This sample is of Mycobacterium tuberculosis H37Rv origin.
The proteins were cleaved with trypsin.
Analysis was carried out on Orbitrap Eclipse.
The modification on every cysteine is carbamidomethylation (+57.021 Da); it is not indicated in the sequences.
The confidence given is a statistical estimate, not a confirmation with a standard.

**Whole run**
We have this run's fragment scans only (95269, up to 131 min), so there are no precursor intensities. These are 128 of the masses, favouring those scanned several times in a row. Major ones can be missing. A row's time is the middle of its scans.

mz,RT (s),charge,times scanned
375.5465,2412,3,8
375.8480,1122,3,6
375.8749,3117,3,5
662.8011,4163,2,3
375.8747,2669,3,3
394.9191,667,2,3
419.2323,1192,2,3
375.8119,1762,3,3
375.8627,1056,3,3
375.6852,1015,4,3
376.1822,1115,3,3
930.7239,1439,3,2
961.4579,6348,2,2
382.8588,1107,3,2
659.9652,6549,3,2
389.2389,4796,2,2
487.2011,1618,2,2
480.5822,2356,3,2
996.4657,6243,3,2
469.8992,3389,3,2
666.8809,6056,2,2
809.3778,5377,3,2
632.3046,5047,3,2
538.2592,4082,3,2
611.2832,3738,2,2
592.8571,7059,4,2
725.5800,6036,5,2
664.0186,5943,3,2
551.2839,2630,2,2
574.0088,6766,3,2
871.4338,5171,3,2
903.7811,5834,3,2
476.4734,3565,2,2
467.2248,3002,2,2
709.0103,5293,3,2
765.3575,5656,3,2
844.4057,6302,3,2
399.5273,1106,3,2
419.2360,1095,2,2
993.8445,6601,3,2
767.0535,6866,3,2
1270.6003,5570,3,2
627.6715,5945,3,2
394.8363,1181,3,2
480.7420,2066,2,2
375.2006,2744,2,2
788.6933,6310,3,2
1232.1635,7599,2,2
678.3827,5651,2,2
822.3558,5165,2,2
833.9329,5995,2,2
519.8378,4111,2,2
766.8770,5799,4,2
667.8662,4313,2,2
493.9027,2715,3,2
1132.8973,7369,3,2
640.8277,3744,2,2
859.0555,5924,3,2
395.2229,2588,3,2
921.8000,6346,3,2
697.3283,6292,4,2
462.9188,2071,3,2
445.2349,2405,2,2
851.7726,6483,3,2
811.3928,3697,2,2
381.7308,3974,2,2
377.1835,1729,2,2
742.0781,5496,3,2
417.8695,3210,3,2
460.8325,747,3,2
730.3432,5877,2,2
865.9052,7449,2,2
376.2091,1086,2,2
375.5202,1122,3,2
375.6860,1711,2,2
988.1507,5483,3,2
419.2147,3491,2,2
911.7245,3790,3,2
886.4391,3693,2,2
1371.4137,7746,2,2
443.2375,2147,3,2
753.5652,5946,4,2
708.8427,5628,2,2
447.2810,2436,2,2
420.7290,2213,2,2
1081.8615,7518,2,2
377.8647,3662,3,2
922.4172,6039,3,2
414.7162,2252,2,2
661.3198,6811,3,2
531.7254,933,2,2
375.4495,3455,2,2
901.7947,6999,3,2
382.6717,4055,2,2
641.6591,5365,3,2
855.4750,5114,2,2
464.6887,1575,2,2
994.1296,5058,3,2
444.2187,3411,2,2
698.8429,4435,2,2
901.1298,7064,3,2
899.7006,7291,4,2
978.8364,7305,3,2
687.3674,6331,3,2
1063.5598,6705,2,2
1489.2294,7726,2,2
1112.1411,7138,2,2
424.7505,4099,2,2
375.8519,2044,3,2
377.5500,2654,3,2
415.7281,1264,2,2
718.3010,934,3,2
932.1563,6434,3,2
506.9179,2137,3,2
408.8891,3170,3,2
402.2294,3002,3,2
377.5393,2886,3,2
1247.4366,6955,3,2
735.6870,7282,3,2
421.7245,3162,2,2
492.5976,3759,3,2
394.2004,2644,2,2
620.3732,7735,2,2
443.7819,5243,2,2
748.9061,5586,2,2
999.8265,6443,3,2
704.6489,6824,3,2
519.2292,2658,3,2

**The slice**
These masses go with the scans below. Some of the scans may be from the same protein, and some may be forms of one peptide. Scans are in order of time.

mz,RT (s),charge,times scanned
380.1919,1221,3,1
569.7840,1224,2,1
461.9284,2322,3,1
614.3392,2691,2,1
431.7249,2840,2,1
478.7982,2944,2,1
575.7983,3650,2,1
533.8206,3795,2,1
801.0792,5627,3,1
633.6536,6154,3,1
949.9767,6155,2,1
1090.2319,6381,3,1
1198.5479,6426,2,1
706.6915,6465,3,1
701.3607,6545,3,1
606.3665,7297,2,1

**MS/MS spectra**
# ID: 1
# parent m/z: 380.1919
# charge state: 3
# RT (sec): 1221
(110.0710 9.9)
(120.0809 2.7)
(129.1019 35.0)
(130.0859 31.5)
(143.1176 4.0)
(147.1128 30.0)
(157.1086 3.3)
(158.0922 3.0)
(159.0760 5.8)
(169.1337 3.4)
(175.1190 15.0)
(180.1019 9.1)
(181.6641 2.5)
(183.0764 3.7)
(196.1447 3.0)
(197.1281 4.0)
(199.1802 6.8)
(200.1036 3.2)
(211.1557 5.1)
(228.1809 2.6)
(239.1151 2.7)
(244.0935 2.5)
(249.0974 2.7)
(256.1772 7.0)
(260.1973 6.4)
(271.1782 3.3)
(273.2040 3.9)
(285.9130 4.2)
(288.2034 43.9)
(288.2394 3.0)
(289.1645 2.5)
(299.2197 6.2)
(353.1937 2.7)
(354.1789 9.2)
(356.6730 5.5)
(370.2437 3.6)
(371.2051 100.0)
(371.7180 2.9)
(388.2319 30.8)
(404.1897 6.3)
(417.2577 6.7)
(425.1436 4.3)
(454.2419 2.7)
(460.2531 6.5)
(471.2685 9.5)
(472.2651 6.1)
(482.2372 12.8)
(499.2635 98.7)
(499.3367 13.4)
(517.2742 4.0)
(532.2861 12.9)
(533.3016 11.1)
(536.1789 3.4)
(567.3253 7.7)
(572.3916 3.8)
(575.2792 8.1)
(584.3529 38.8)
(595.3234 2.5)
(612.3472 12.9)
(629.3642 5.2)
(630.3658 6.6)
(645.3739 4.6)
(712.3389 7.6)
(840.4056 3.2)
Peptide call: VAQQHDGDLR (secure)
Ion assignments: 110.0710: Imm-H, 143.1176: a2, 157.1086: y1-H2O, 158.0922: y1-NH3, 175.1190: y1, 271.1782: a3, 288.2034: y2, 356.6730: y6^2, 460.2531: y4, 575.2792: y5, 712.3389: y6, 840.4056: y7

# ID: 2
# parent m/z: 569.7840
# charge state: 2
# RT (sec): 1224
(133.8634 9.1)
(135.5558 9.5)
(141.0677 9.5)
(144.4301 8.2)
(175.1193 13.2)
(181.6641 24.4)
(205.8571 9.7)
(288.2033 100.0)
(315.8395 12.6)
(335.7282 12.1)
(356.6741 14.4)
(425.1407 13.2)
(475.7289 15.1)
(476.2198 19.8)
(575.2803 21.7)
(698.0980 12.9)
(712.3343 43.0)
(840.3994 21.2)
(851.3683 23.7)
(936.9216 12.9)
The same neutral mass as scan 1, in a different charge state and at about the same time. Recurring here: that scan's y1, y2, y5, y6, y6^2 and y7.
Peptide call: VAQQHDGDLR (secure)
Ion assignments: 175.1193: y1, 288.2033: y2, 356.6741: y6^2, 425.1407: HDGD internal, 475.7289: y8-H2O^2, 476.2198: y8-NH3^2, 575.2803: y5, 712.3343: y6, 840.3994: y7, 851.3683: b8

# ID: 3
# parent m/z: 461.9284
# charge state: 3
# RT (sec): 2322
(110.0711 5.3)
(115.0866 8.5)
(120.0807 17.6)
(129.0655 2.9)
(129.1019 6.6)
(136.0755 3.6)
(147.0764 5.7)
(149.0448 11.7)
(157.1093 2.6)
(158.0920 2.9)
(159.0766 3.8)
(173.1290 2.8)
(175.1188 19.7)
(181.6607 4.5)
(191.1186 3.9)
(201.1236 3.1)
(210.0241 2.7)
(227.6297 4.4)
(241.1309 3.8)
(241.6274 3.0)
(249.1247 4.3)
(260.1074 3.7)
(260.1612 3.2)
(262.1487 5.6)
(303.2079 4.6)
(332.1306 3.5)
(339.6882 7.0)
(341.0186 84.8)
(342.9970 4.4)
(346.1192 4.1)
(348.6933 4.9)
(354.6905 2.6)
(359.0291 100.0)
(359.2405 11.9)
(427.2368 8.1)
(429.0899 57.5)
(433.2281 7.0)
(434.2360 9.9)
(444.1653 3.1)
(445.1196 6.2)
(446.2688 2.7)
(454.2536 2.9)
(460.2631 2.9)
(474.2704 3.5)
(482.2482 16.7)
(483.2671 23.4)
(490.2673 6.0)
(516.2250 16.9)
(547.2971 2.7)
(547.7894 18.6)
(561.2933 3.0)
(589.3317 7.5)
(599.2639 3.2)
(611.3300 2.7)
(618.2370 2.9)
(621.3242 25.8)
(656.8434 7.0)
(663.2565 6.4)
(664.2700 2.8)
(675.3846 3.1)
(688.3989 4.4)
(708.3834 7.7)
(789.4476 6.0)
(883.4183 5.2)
Peptide call: RTSHITVVVESR (probable)
Ion assignments: 110.0711: Imm-H, 157.1093: y1-H2O, 158.0920: y1-NH3, 175.1188: y1, 241.1309: b2-NH3, 241.6274: b4^2, 262.1487: y2, 339.6882: b6-H2O^2, 348.6933: b6^2, 454.2536: a4, 482.2482: b4, 490.2673: y4, 589.3317: y5, 688.3989: y6, 789.4476: y7

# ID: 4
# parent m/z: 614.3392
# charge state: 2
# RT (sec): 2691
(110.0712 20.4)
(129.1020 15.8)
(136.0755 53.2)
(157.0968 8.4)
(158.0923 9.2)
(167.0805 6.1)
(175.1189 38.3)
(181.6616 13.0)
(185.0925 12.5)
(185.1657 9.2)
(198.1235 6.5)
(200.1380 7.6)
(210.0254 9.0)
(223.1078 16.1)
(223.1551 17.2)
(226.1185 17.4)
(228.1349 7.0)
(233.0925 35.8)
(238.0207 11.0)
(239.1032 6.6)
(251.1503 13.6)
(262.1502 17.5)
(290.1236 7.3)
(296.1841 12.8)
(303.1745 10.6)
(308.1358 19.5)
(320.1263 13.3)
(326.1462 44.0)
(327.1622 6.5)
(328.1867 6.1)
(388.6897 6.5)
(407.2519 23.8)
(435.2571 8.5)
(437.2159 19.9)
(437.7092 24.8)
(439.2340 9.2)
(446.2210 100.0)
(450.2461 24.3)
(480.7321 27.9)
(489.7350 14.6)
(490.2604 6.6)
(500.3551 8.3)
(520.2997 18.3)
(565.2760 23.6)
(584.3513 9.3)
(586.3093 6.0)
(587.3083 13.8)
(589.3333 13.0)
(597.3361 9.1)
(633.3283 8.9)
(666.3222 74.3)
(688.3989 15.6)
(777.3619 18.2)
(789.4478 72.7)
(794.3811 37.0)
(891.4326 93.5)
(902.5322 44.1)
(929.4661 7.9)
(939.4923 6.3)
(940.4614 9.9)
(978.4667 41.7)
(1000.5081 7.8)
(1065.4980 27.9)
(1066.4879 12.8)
Relative to scan 3, this peptide measures about 156.10 Da lighter. Shared peaks include that scan's y1, y2, y4, y5, y6 and y7. Moved by the same mass: scan 3's b4 to 326.1462 (b3 here).
Peptide call: TSHITVVVESR (secure)
Ion assignments: 110.0712: Imm-H, 158.0923: y1-NH3, 175.1189: y1, 262.1502: y2, 308.1358: b3-H2O, 326.1462: b3, 328.1867: VVE internal, 439.2340: b4, 490.2604: y4, 520.2997: y9^2, 589.3333: y5, 688.3989: y6, 789.4478: y7, 902.5322: y8

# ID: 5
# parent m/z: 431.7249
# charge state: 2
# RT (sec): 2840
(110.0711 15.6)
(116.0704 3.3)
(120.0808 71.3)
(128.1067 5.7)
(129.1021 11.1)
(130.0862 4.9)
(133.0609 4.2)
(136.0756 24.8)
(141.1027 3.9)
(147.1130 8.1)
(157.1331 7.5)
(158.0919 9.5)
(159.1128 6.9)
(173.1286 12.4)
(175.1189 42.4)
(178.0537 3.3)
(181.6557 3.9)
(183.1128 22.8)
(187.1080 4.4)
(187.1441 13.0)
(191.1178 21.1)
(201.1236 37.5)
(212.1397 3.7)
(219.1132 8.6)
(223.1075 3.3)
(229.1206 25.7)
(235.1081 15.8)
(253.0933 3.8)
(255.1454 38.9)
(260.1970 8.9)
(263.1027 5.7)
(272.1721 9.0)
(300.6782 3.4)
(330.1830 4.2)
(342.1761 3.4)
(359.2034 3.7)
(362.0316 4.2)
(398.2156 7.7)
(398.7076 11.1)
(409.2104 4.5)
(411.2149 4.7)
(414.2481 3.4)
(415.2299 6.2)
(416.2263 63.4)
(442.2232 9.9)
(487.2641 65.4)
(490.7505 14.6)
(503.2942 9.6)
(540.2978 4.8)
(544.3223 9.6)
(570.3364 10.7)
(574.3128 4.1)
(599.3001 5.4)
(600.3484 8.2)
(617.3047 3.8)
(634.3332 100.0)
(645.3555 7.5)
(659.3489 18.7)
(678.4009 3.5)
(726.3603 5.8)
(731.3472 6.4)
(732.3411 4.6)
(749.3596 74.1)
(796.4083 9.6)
Peptide call: IDFAGSPR (secure)
Ion assignments: 120.0808: Imm-F, 158.0919: y1-NH3, 175.1189: y1, 191.1178: FA-CO internal, 201.1236: a2, 219.1132: FA internal, 229.1206: b2, 235.1081: DF-CO internal, 255.1454: y2-NH3, 263.1027: DF internal, 272.1721: y2, 342.1761: y3-NH3, 359.2034: y3, 398.2156: y4-H2O, 416.2263: y4, 487.2641: y5, 617.3047: y6-NH3, 634.3332: y6, 731.3472: y7-H2O, 749.3596: y7

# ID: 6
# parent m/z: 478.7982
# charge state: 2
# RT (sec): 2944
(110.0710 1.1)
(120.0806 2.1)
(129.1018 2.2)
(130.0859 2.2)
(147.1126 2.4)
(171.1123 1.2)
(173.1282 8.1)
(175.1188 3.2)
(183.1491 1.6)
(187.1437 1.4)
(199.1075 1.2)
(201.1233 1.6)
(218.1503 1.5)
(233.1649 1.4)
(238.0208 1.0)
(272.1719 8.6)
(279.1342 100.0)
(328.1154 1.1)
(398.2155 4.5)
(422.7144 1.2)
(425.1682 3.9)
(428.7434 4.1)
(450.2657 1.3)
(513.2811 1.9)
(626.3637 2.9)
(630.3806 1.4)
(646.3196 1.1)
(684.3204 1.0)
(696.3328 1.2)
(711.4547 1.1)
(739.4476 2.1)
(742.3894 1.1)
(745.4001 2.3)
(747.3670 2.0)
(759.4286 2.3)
Peptide call: RNIELLAK (probable)
Ion assignments: 129.1018: y1-H2O, 130.0859: y1-NH3, 147.1126: y1, 201.1233: y2-NH3, 218.1503: y2, 513.2811: b4, 626.3637: b5, 711.4547: a6, 739.4476: b6

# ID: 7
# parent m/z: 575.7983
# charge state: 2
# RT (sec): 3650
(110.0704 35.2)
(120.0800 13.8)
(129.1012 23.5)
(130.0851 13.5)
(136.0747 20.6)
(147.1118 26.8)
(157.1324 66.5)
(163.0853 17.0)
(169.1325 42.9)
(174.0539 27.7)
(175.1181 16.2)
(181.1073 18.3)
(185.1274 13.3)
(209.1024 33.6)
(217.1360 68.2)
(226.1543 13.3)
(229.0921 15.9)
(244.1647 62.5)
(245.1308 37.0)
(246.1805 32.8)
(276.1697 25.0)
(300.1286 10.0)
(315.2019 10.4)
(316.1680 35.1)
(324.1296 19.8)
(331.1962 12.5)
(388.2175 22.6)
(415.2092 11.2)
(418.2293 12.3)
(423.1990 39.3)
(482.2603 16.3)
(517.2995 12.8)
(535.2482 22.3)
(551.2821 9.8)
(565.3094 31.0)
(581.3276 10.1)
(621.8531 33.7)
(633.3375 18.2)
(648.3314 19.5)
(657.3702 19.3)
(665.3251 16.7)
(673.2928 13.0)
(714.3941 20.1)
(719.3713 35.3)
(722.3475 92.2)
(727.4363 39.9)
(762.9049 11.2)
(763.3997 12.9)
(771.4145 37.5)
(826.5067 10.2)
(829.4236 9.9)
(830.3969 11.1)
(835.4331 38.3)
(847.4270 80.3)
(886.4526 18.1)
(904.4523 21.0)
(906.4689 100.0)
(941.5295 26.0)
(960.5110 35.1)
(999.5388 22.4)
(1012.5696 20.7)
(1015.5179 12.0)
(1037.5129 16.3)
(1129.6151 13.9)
Peptide call: IMAIGGGYGPSK (secure)
Ion assignments: 129.1012: y1-H2O, 130.0851: y1-NH3, 136.0747: Imm-Y, 147.1118: y1, 217.1360: a2, 245.1308: b2, 316.1680: b3, 331.1962: y3, 388.2175: y4, 551.2821: y5, 665.3251: y7, 722.3475: y8, 835.4331: y9, 906.4689: y10, 1037.5129: y11
Further peaks fit a co-eluting peptide: HADVPIVGDVK/2 at m/z 575.32, with 209.1024: b2, 246.1805: y2, 324.1296: b3, 418.2293: y4, 423.1990: b4, 517.2995: y5, 633.3375: b6, 727.4363: y7, 826.5067: y8, 904.4523: b9, 941.5295: y9, 1012.5696: y10

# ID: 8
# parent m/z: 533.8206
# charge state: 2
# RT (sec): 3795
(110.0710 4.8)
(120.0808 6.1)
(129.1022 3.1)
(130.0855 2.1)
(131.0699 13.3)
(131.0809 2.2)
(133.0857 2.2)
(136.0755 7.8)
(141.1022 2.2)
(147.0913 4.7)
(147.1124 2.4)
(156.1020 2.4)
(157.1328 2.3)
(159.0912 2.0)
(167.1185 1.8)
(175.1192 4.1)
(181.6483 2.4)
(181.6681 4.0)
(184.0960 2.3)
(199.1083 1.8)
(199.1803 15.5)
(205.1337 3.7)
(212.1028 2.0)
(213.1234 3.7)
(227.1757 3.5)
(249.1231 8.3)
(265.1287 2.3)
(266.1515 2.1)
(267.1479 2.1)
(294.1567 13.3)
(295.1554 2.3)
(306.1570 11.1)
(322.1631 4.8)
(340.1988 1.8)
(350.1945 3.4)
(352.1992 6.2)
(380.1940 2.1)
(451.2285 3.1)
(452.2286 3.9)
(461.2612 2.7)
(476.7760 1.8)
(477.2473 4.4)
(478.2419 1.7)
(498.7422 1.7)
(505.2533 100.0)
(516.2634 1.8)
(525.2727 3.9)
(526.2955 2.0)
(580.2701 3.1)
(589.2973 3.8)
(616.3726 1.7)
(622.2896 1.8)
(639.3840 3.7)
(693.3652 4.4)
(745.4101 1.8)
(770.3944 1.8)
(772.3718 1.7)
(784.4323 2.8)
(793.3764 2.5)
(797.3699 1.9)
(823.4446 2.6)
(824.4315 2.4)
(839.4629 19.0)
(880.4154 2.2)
Peptide call: LIAELHELK with an M+1 precursor (favoured)
Ion assignments: 110.0710: Imm-H, 129.1022: y1-H2O, 130.0855: y1-NH3, 147.1124: y1, 199.1803: a2, 227.1757: b2, 476.7760: y8^2, 526.2955: y4, 639.3840: y5, 839.4629: y7

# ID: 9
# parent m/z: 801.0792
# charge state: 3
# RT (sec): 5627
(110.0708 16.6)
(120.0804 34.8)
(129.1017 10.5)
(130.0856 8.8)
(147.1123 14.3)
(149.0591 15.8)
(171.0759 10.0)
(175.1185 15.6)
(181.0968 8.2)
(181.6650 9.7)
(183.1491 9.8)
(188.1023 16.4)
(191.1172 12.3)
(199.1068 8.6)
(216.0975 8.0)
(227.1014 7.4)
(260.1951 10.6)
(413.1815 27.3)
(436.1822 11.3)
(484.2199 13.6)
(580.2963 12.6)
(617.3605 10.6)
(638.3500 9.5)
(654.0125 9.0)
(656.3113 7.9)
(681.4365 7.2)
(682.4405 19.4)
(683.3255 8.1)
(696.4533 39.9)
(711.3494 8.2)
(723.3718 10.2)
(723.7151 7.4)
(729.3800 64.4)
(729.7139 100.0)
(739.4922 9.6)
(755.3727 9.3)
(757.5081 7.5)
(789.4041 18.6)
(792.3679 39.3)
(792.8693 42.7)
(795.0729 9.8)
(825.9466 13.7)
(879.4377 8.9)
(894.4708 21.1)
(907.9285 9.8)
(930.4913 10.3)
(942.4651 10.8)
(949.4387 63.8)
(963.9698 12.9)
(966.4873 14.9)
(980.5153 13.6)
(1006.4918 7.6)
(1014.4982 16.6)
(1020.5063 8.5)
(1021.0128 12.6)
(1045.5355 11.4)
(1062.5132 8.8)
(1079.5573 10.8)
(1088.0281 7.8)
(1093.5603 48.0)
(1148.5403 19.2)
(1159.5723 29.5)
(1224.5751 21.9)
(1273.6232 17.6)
Peptide call: NTPETAHFLDEARPTYAGGLLK (probable)
Ion assignments: 110.0708: Imm-H, 120.0804: Imm-F, 129.1017: y1-H2O, 130.0856: y1-NH3, 147.1123: y1, 188.1023: a2, 216.0975: b2, 260.1951: y2, 638.3500: y12^2, 729.3800: y20^3, 729.7139: y20^3 isotope, 795.0729: precursor-H2O^3, 825.9466: y15^2, 894.4708: y16^2, 949.4387: b17-NH3^2, 980.5153: y18^2, 1062.5132: b20-H2O^2, 1093.5603: y20^2
Further peaks fit a co-eluting peptide: EPFGAQVYHVNPICGDEVTLR/3 at m/z 801.06, with 175.1185: y1, 227.1014: b2, 617.3605: y5, 789.4041: y7, 1159.5723: y10, 1273.6232: y11

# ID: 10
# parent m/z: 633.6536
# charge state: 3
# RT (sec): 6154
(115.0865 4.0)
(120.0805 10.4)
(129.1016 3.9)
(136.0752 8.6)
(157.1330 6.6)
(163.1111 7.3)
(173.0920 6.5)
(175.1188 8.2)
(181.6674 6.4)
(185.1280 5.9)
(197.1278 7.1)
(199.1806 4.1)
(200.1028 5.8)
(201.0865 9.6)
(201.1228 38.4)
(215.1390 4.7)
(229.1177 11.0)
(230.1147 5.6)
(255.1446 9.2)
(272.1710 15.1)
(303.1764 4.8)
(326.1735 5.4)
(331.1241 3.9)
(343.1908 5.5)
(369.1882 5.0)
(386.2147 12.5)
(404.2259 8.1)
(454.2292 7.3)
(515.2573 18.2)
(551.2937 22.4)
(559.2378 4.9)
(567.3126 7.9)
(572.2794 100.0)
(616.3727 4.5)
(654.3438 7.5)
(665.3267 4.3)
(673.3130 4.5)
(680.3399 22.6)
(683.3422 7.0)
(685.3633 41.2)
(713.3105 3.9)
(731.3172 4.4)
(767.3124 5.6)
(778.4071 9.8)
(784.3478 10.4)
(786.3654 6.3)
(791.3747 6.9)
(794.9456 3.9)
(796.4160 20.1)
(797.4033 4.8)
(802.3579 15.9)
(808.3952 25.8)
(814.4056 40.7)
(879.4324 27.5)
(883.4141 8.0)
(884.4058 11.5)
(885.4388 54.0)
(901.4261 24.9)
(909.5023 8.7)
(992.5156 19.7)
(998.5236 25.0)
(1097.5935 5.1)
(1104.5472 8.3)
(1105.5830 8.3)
Peptide call: DLSNEATAVIAEIGENPR (secure)
Ion assignments: 157.1330: IA-CO internal, 173.0920: AT internal, 175.1188: y1, 185.1280: IA internal, 201.0865: EA internal, 201.1228: a2, 229.1177: b2, 255.1446: y2-NH3, 272.1710: y2, 331.1241: SNE internal, 369.1882: y3-NH3, 386.2147: y3, 515.2573: y4, 559.2378: b5, 572.2794: y5, 685.3633: y6, 713.3105: b7-H2O, 731.3172: b7, 784.3478: b8-H2O, 802.3579: b8, 814.4056: y7, 883.4141: b9-H2O, 884.4058: b9-NH3, 885.4388: y8, 901.4261: b9, 998.5236: y9, 1097.5935: y10
Further peaks fit a co-eluting peptide: AASPVEQIIIAQEFTAGR/3 at m/z 634.34, with 230.1147: b3, 303.1764: y3, 404.2259: y4, 551.2937: y5, 680.3399: y6, 796.4160: b8, 808.3952: y7, 879.4324: y8, 909.5023: b9, 992.5156: y9

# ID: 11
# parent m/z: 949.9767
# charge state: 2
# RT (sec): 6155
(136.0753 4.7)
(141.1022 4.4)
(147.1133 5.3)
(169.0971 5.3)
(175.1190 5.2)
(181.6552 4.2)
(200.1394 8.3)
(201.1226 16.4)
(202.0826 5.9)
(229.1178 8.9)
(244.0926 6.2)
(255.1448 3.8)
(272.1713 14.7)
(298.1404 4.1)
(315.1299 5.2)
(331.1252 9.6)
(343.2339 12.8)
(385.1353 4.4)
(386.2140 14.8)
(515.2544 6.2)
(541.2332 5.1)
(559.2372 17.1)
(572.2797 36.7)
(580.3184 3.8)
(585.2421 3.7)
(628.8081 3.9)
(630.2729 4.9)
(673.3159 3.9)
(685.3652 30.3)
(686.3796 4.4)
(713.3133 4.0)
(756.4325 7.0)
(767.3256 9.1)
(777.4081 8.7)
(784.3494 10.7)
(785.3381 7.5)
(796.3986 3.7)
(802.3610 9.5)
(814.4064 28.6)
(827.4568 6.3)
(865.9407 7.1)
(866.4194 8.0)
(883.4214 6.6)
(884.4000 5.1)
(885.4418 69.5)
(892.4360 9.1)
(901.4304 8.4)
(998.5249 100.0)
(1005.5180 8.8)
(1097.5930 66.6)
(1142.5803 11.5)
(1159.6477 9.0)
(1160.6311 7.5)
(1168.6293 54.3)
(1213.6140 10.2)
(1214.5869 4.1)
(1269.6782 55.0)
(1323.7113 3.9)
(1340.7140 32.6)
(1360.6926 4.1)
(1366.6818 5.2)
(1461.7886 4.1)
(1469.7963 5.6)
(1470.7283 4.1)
The same neutral mass as scan 10, in a different charge state and at about the same time. Recurring here: scan 10's y3, y4, y5, y6, y7, y8, y9 and y10.
Peptide call: DLSNEATAVIAEIGENPR (secure)
Ion assignments: 175.1190: y1, 201.1226: a2, 202.0826: SN internal, 229.1178: b2, 244.0926: NE internal, 255.1448: y2-NH3, 272.1713: y2, 298.1404: b3-H2O, 315.1299: NEA internal, 331.1252: SNE internal, 386.2140: y3, 515.2544: y4, 559.2372: b5, 572.2797: y5, 630.2729: b6, 685.3652: y6, 713.3133: b7-H2O, 784.3494: b8-H2O, 796.3986: y7-H2O, 802.3610: b8, 814.4064: y7, 883.4214: b9-H2O, 884.4000: b9-NH3, 885.4418: y8, 901.4304: b9, 998.5249: y9, 1097.5930: y10, 1168.6293: y11, 1214.5869: b12, 1269.6782: y12, 1340.7140: y13, 1366.6818: b14-H2O

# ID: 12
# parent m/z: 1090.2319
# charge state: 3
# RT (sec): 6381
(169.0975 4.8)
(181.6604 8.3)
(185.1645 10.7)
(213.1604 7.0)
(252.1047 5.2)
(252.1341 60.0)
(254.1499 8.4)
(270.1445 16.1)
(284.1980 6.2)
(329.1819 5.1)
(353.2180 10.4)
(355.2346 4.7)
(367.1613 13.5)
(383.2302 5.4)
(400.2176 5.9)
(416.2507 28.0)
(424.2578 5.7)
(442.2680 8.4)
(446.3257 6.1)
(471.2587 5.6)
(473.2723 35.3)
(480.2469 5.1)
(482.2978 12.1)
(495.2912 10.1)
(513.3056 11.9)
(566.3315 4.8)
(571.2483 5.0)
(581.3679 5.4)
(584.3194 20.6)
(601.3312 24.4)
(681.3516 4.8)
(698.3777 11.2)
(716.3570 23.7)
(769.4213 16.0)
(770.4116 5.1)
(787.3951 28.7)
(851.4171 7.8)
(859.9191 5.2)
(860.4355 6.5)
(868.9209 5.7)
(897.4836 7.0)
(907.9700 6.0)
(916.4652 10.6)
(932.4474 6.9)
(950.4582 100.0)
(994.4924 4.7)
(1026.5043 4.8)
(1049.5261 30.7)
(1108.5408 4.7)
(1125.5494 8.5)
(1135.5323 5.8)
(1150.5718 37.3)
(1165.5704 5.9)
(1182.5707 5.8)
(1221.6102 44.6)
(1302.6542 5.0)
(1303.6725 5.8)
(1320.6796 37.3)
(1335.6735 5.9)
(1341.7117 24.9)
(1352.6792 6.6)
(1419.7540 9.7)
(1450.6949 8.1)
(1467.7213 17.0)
Peptide call: VIASAAANAQNNGGLDPATLVVATVYADQGPTAK (secure)
Ion assignments: 169.0975: PA internal, 185.1645: a2, 213.1604: b2, 252.1341: PAT-H2O internal, 270.1445: PAT internal, 284.1980: b3, 353.2180: b4-H2O, 383.2302: PATL internal, 416.2507: y4, 424.2578: b5-H2O, 442.2680: b5, 473.2723: y5, 482.2978: PATLV internal, 495.2912: b6-H2O, 513.3056: b6, 566.3315: b7-H2O, 581.3679: PATLVV internal, 601.3312: y6, 681.3516: b8-NH3, 698.3777: b8, 716.3570: y7, 769.4213: b9, 787.3951: y8, 897.4836: b10, 932.4474: y9-H2O, 950.4582: y9, 994.4924: b11-NH3, 1049.5261: y10, 1108.5408: b12-NH3, 1150.5718: y11, 1165.5704: b13-NH3, 1221.6102: y12, 1320.6796: y13, 1335.6735: b15-NH3, 1352.6792: b15, 1419.7540: y14, 1450.6949: b16-NH3, 1467.7213: b16

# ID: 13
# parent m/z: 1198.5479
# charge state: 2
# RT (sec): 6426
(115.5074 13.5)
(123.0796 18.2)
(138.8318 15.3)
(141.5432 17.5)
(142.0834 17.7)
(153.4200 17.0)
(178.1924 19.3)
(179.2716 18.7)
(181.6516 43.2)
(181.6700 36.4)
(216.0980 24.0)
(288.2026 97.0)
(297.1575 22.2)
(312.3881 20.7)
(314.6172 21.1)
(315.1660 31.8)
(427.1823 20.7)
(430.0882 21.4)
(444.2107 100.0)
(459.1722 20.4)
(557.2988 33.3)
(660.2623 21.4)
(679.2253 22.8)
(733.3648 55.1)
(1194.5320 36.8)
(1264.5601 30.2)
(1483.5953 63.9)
Peptide call: NTVEIVSGICECTAEAMQDLR (probable)
Ion assignments: 216.0980: b2, 288.2026: y2, 297.1575: b3-H2O, 315.1660: b3, 427.1823: b4-NH3, 444.2107: b4, 557.2988: b5, 733.3648: y6, 1194.5320: y10, 1483.5953: y12

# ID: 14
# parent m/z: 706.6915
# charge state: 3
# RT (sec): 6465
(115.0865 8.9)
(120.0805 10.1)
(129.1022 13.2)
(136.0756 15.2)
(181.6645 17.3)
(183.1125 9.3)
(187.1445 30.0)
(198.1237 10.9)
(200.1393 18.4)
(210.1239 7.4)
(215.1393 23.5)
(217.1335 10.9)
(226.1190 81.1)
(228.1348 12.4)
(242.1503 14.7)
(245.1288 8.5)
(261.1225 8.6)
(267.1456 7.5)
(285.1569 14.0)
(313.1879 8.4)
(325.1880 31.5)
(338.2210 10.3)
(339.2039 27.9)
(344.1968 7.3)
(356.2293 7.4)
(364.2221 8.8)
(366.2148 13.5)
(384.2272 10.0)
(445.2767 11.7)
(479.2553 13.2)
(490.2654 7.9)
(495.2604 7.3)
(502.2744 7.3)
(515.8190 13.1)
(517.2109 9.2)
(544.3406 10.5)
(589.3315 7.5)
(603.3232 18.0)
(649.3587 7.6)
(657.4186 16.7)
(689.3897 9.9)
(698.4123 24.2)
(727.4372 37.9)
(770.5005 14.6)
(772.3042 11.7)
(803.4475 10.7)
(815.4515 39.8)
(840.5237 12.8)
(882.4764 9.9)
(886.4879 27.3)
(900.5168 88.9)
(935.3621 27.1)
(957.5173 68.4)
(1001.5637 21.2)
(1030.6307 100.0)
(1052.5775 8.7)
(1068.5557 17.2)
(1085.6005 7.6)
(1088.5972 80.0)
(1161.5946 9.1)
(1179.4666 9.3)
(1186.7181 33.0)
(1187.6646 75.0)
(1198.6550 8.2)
Peptide call: SM(ox)GHDDLYPFVLPAAVLEK (probable)
Ion assignments: 120.0805: Imm-F, 129.1022: y1-H2O, 136.0756: Imm-Y, 364.2221: y7^2, 727.4372: y7, 772.3042: b7, 840.5237: y8, 935.3621: b8
Further peaks fit a co-eluting peptide: QVGVPYILVALNK/2 at m/z 707.43, with 228.1348: b2, 285.1569: b3, 384.2272: b4, 445.2767: y4, 1030.6307: y9, 1186.7181: y11

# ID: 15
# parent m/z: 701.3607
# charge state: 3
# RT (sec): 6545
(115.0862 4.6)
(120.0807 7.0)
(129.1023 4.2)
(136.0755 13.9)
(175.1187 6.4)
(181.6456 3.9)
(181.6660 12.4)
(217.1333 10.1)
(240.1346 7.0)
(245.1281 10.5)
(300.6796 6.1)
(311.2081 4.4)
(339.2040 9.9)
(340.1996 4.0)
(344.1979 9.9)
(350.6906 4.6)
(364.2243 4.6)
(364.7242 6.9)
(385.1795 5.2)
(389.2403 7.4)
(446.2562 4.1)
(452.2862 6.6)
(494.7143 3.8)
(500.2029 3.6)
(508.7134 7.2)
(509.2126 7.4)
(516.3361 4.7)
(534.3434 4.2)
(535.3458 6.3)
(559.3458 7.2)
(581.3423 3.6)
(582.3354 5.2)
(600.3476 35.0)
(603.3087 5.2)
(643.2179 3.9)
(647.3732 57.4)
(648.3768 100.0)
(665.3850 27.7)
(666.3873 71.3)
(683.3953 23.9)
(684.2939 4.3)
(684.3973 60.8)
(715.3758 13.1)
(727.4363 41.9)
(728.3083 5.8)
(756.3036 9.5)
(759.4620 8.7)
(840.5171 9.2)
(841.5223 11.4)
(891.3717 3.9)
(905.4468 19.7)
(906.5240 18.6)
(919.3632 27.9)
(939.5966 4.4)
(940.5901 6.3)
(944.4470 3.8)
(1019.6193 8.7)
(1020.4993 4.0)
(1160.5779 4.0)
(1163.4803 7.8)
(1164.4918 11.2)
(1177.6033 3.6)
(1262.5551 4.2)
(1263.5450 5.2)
Against scan 14, this peptide measures about 15.99 Da lighter. Recurring here: that scan's y7, y7^2 and y8. Shifted by that mass: that scan's b7 to 756.3036, b8 to 919.3632.
Peptide call: SMGHDDLYPFVLPAAVLEK (secure)
Ion assignments: 120.0807: Imm-F, 129.1023: y1-H2O, 136.0755: Imm-Y, 240.1346: PAA internal, 339.2040: PAAV internal, 344.1979: PFV internal, 364.2243: y7^2, 389.2403: y3, 452.2862: PAAVL internal, 508.7134: b9^2, 509.2126: b9^2 isotope, 559.3458: y5, 643.2179: b6, 665.3850: y12-NH3^2, 727.4363: y7, 728.3083: a7, 756.3036: b7, 840.5171: y8, 891.3717: a8, 919.3632: b8, 939.5966: y9, 1163.4803: b10, 1164.4918: b10 isotope, 1262.5551: b11

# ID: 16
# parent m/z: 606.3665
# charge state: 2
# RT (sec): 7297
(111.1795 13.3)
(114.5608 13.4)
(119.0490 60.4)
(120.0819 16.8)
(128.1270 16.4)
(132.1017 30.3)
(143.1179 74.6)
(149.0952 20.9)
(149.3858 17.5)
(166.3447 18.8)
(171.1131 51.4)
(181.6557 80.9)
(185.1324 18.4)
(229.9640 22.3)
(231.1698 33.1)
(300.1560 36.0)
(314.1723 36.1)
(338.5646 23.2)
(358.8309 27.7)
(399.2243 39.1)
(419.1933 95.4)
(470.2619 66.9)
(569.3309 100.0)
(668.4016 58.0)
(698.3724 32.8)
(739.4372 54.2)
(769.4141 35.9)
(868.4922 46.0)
Peptide call: AVVDALVAELVI (secure)
Ion assignments: 132.1017: y1, 143.1179: a2, 171.1131: b2, 231.1698: y2, 300.1560: DAL internal, 314.1723: VVD internal, 399.2243: VDAL internal, 569.3309: b6, 668.4016: b7, 739.4372: b8, 868.4922: b9

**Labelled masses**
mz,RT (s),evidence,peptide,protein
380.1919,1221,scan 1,VAQQHDGDLR,Rv0433
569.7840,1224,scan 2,VAQQHDGDLR,Rv0433
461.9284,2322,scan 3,RTSHITVVVESR,rplV
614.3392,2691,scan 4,TSHITVVVESR,rplV
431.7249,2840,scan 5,IDFAGSPR,Rv0433
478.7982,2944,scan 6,RNIELLAK,tcmO
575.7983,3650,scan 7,IMAIGGGYGPSK,tcmO
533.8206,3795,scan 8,LIAELHELK with an M+1 precursor (uncertain),"Rv2568c, if the peptide is right"
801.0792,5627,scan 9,NTPETAHFLDEARPTYAGGLLK,tcmO
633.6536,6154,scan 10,DLSNEATAVIAEIGENPR,Rv0433
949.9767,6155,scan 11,DLSNEATAVIAEIGENPR,Rv0433
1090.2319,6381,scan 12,VIASAAANAQNNGGLDPATLVVATVYADQGPTAK,rplV
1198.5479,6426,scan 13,NTVEIVSGICECTAEAMQDLR,Rv0433
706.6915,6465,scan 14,SM(ox)GHDDLYPFVLPAAVLEK,Rv2568c
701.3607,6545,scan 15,SMGHDDLYPFVLPAAVLEK,Rv2568c
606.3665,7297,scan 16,AVVDALVAELVI,Rv0433

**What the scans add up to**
- Scans 1, 2, 5, 10, 11, 13 and 16: 5 peptides of Putative glutamate--cysteine ligase 2 (Rv0433, P9WPK9). These scans cover residues 10-17, 35-52, 60-80 and 355-376 of its 376 residues.
- Scans 3, 4 and 12: 3 peptides of Large ribosomal subunit protein uL22 (rplV, P9WHC1). These scans cover residues 60-93 and 109-120 of its 197 residues.
- Scans 6, 7 and 9: 3 peptides of Tetracenpmycin polyketide synthesis 8-o-methyltransferase (tcmO, A0A654ZTH5). These scans cover residues 9-20, 81-102 and 159-166 of its 340 residues.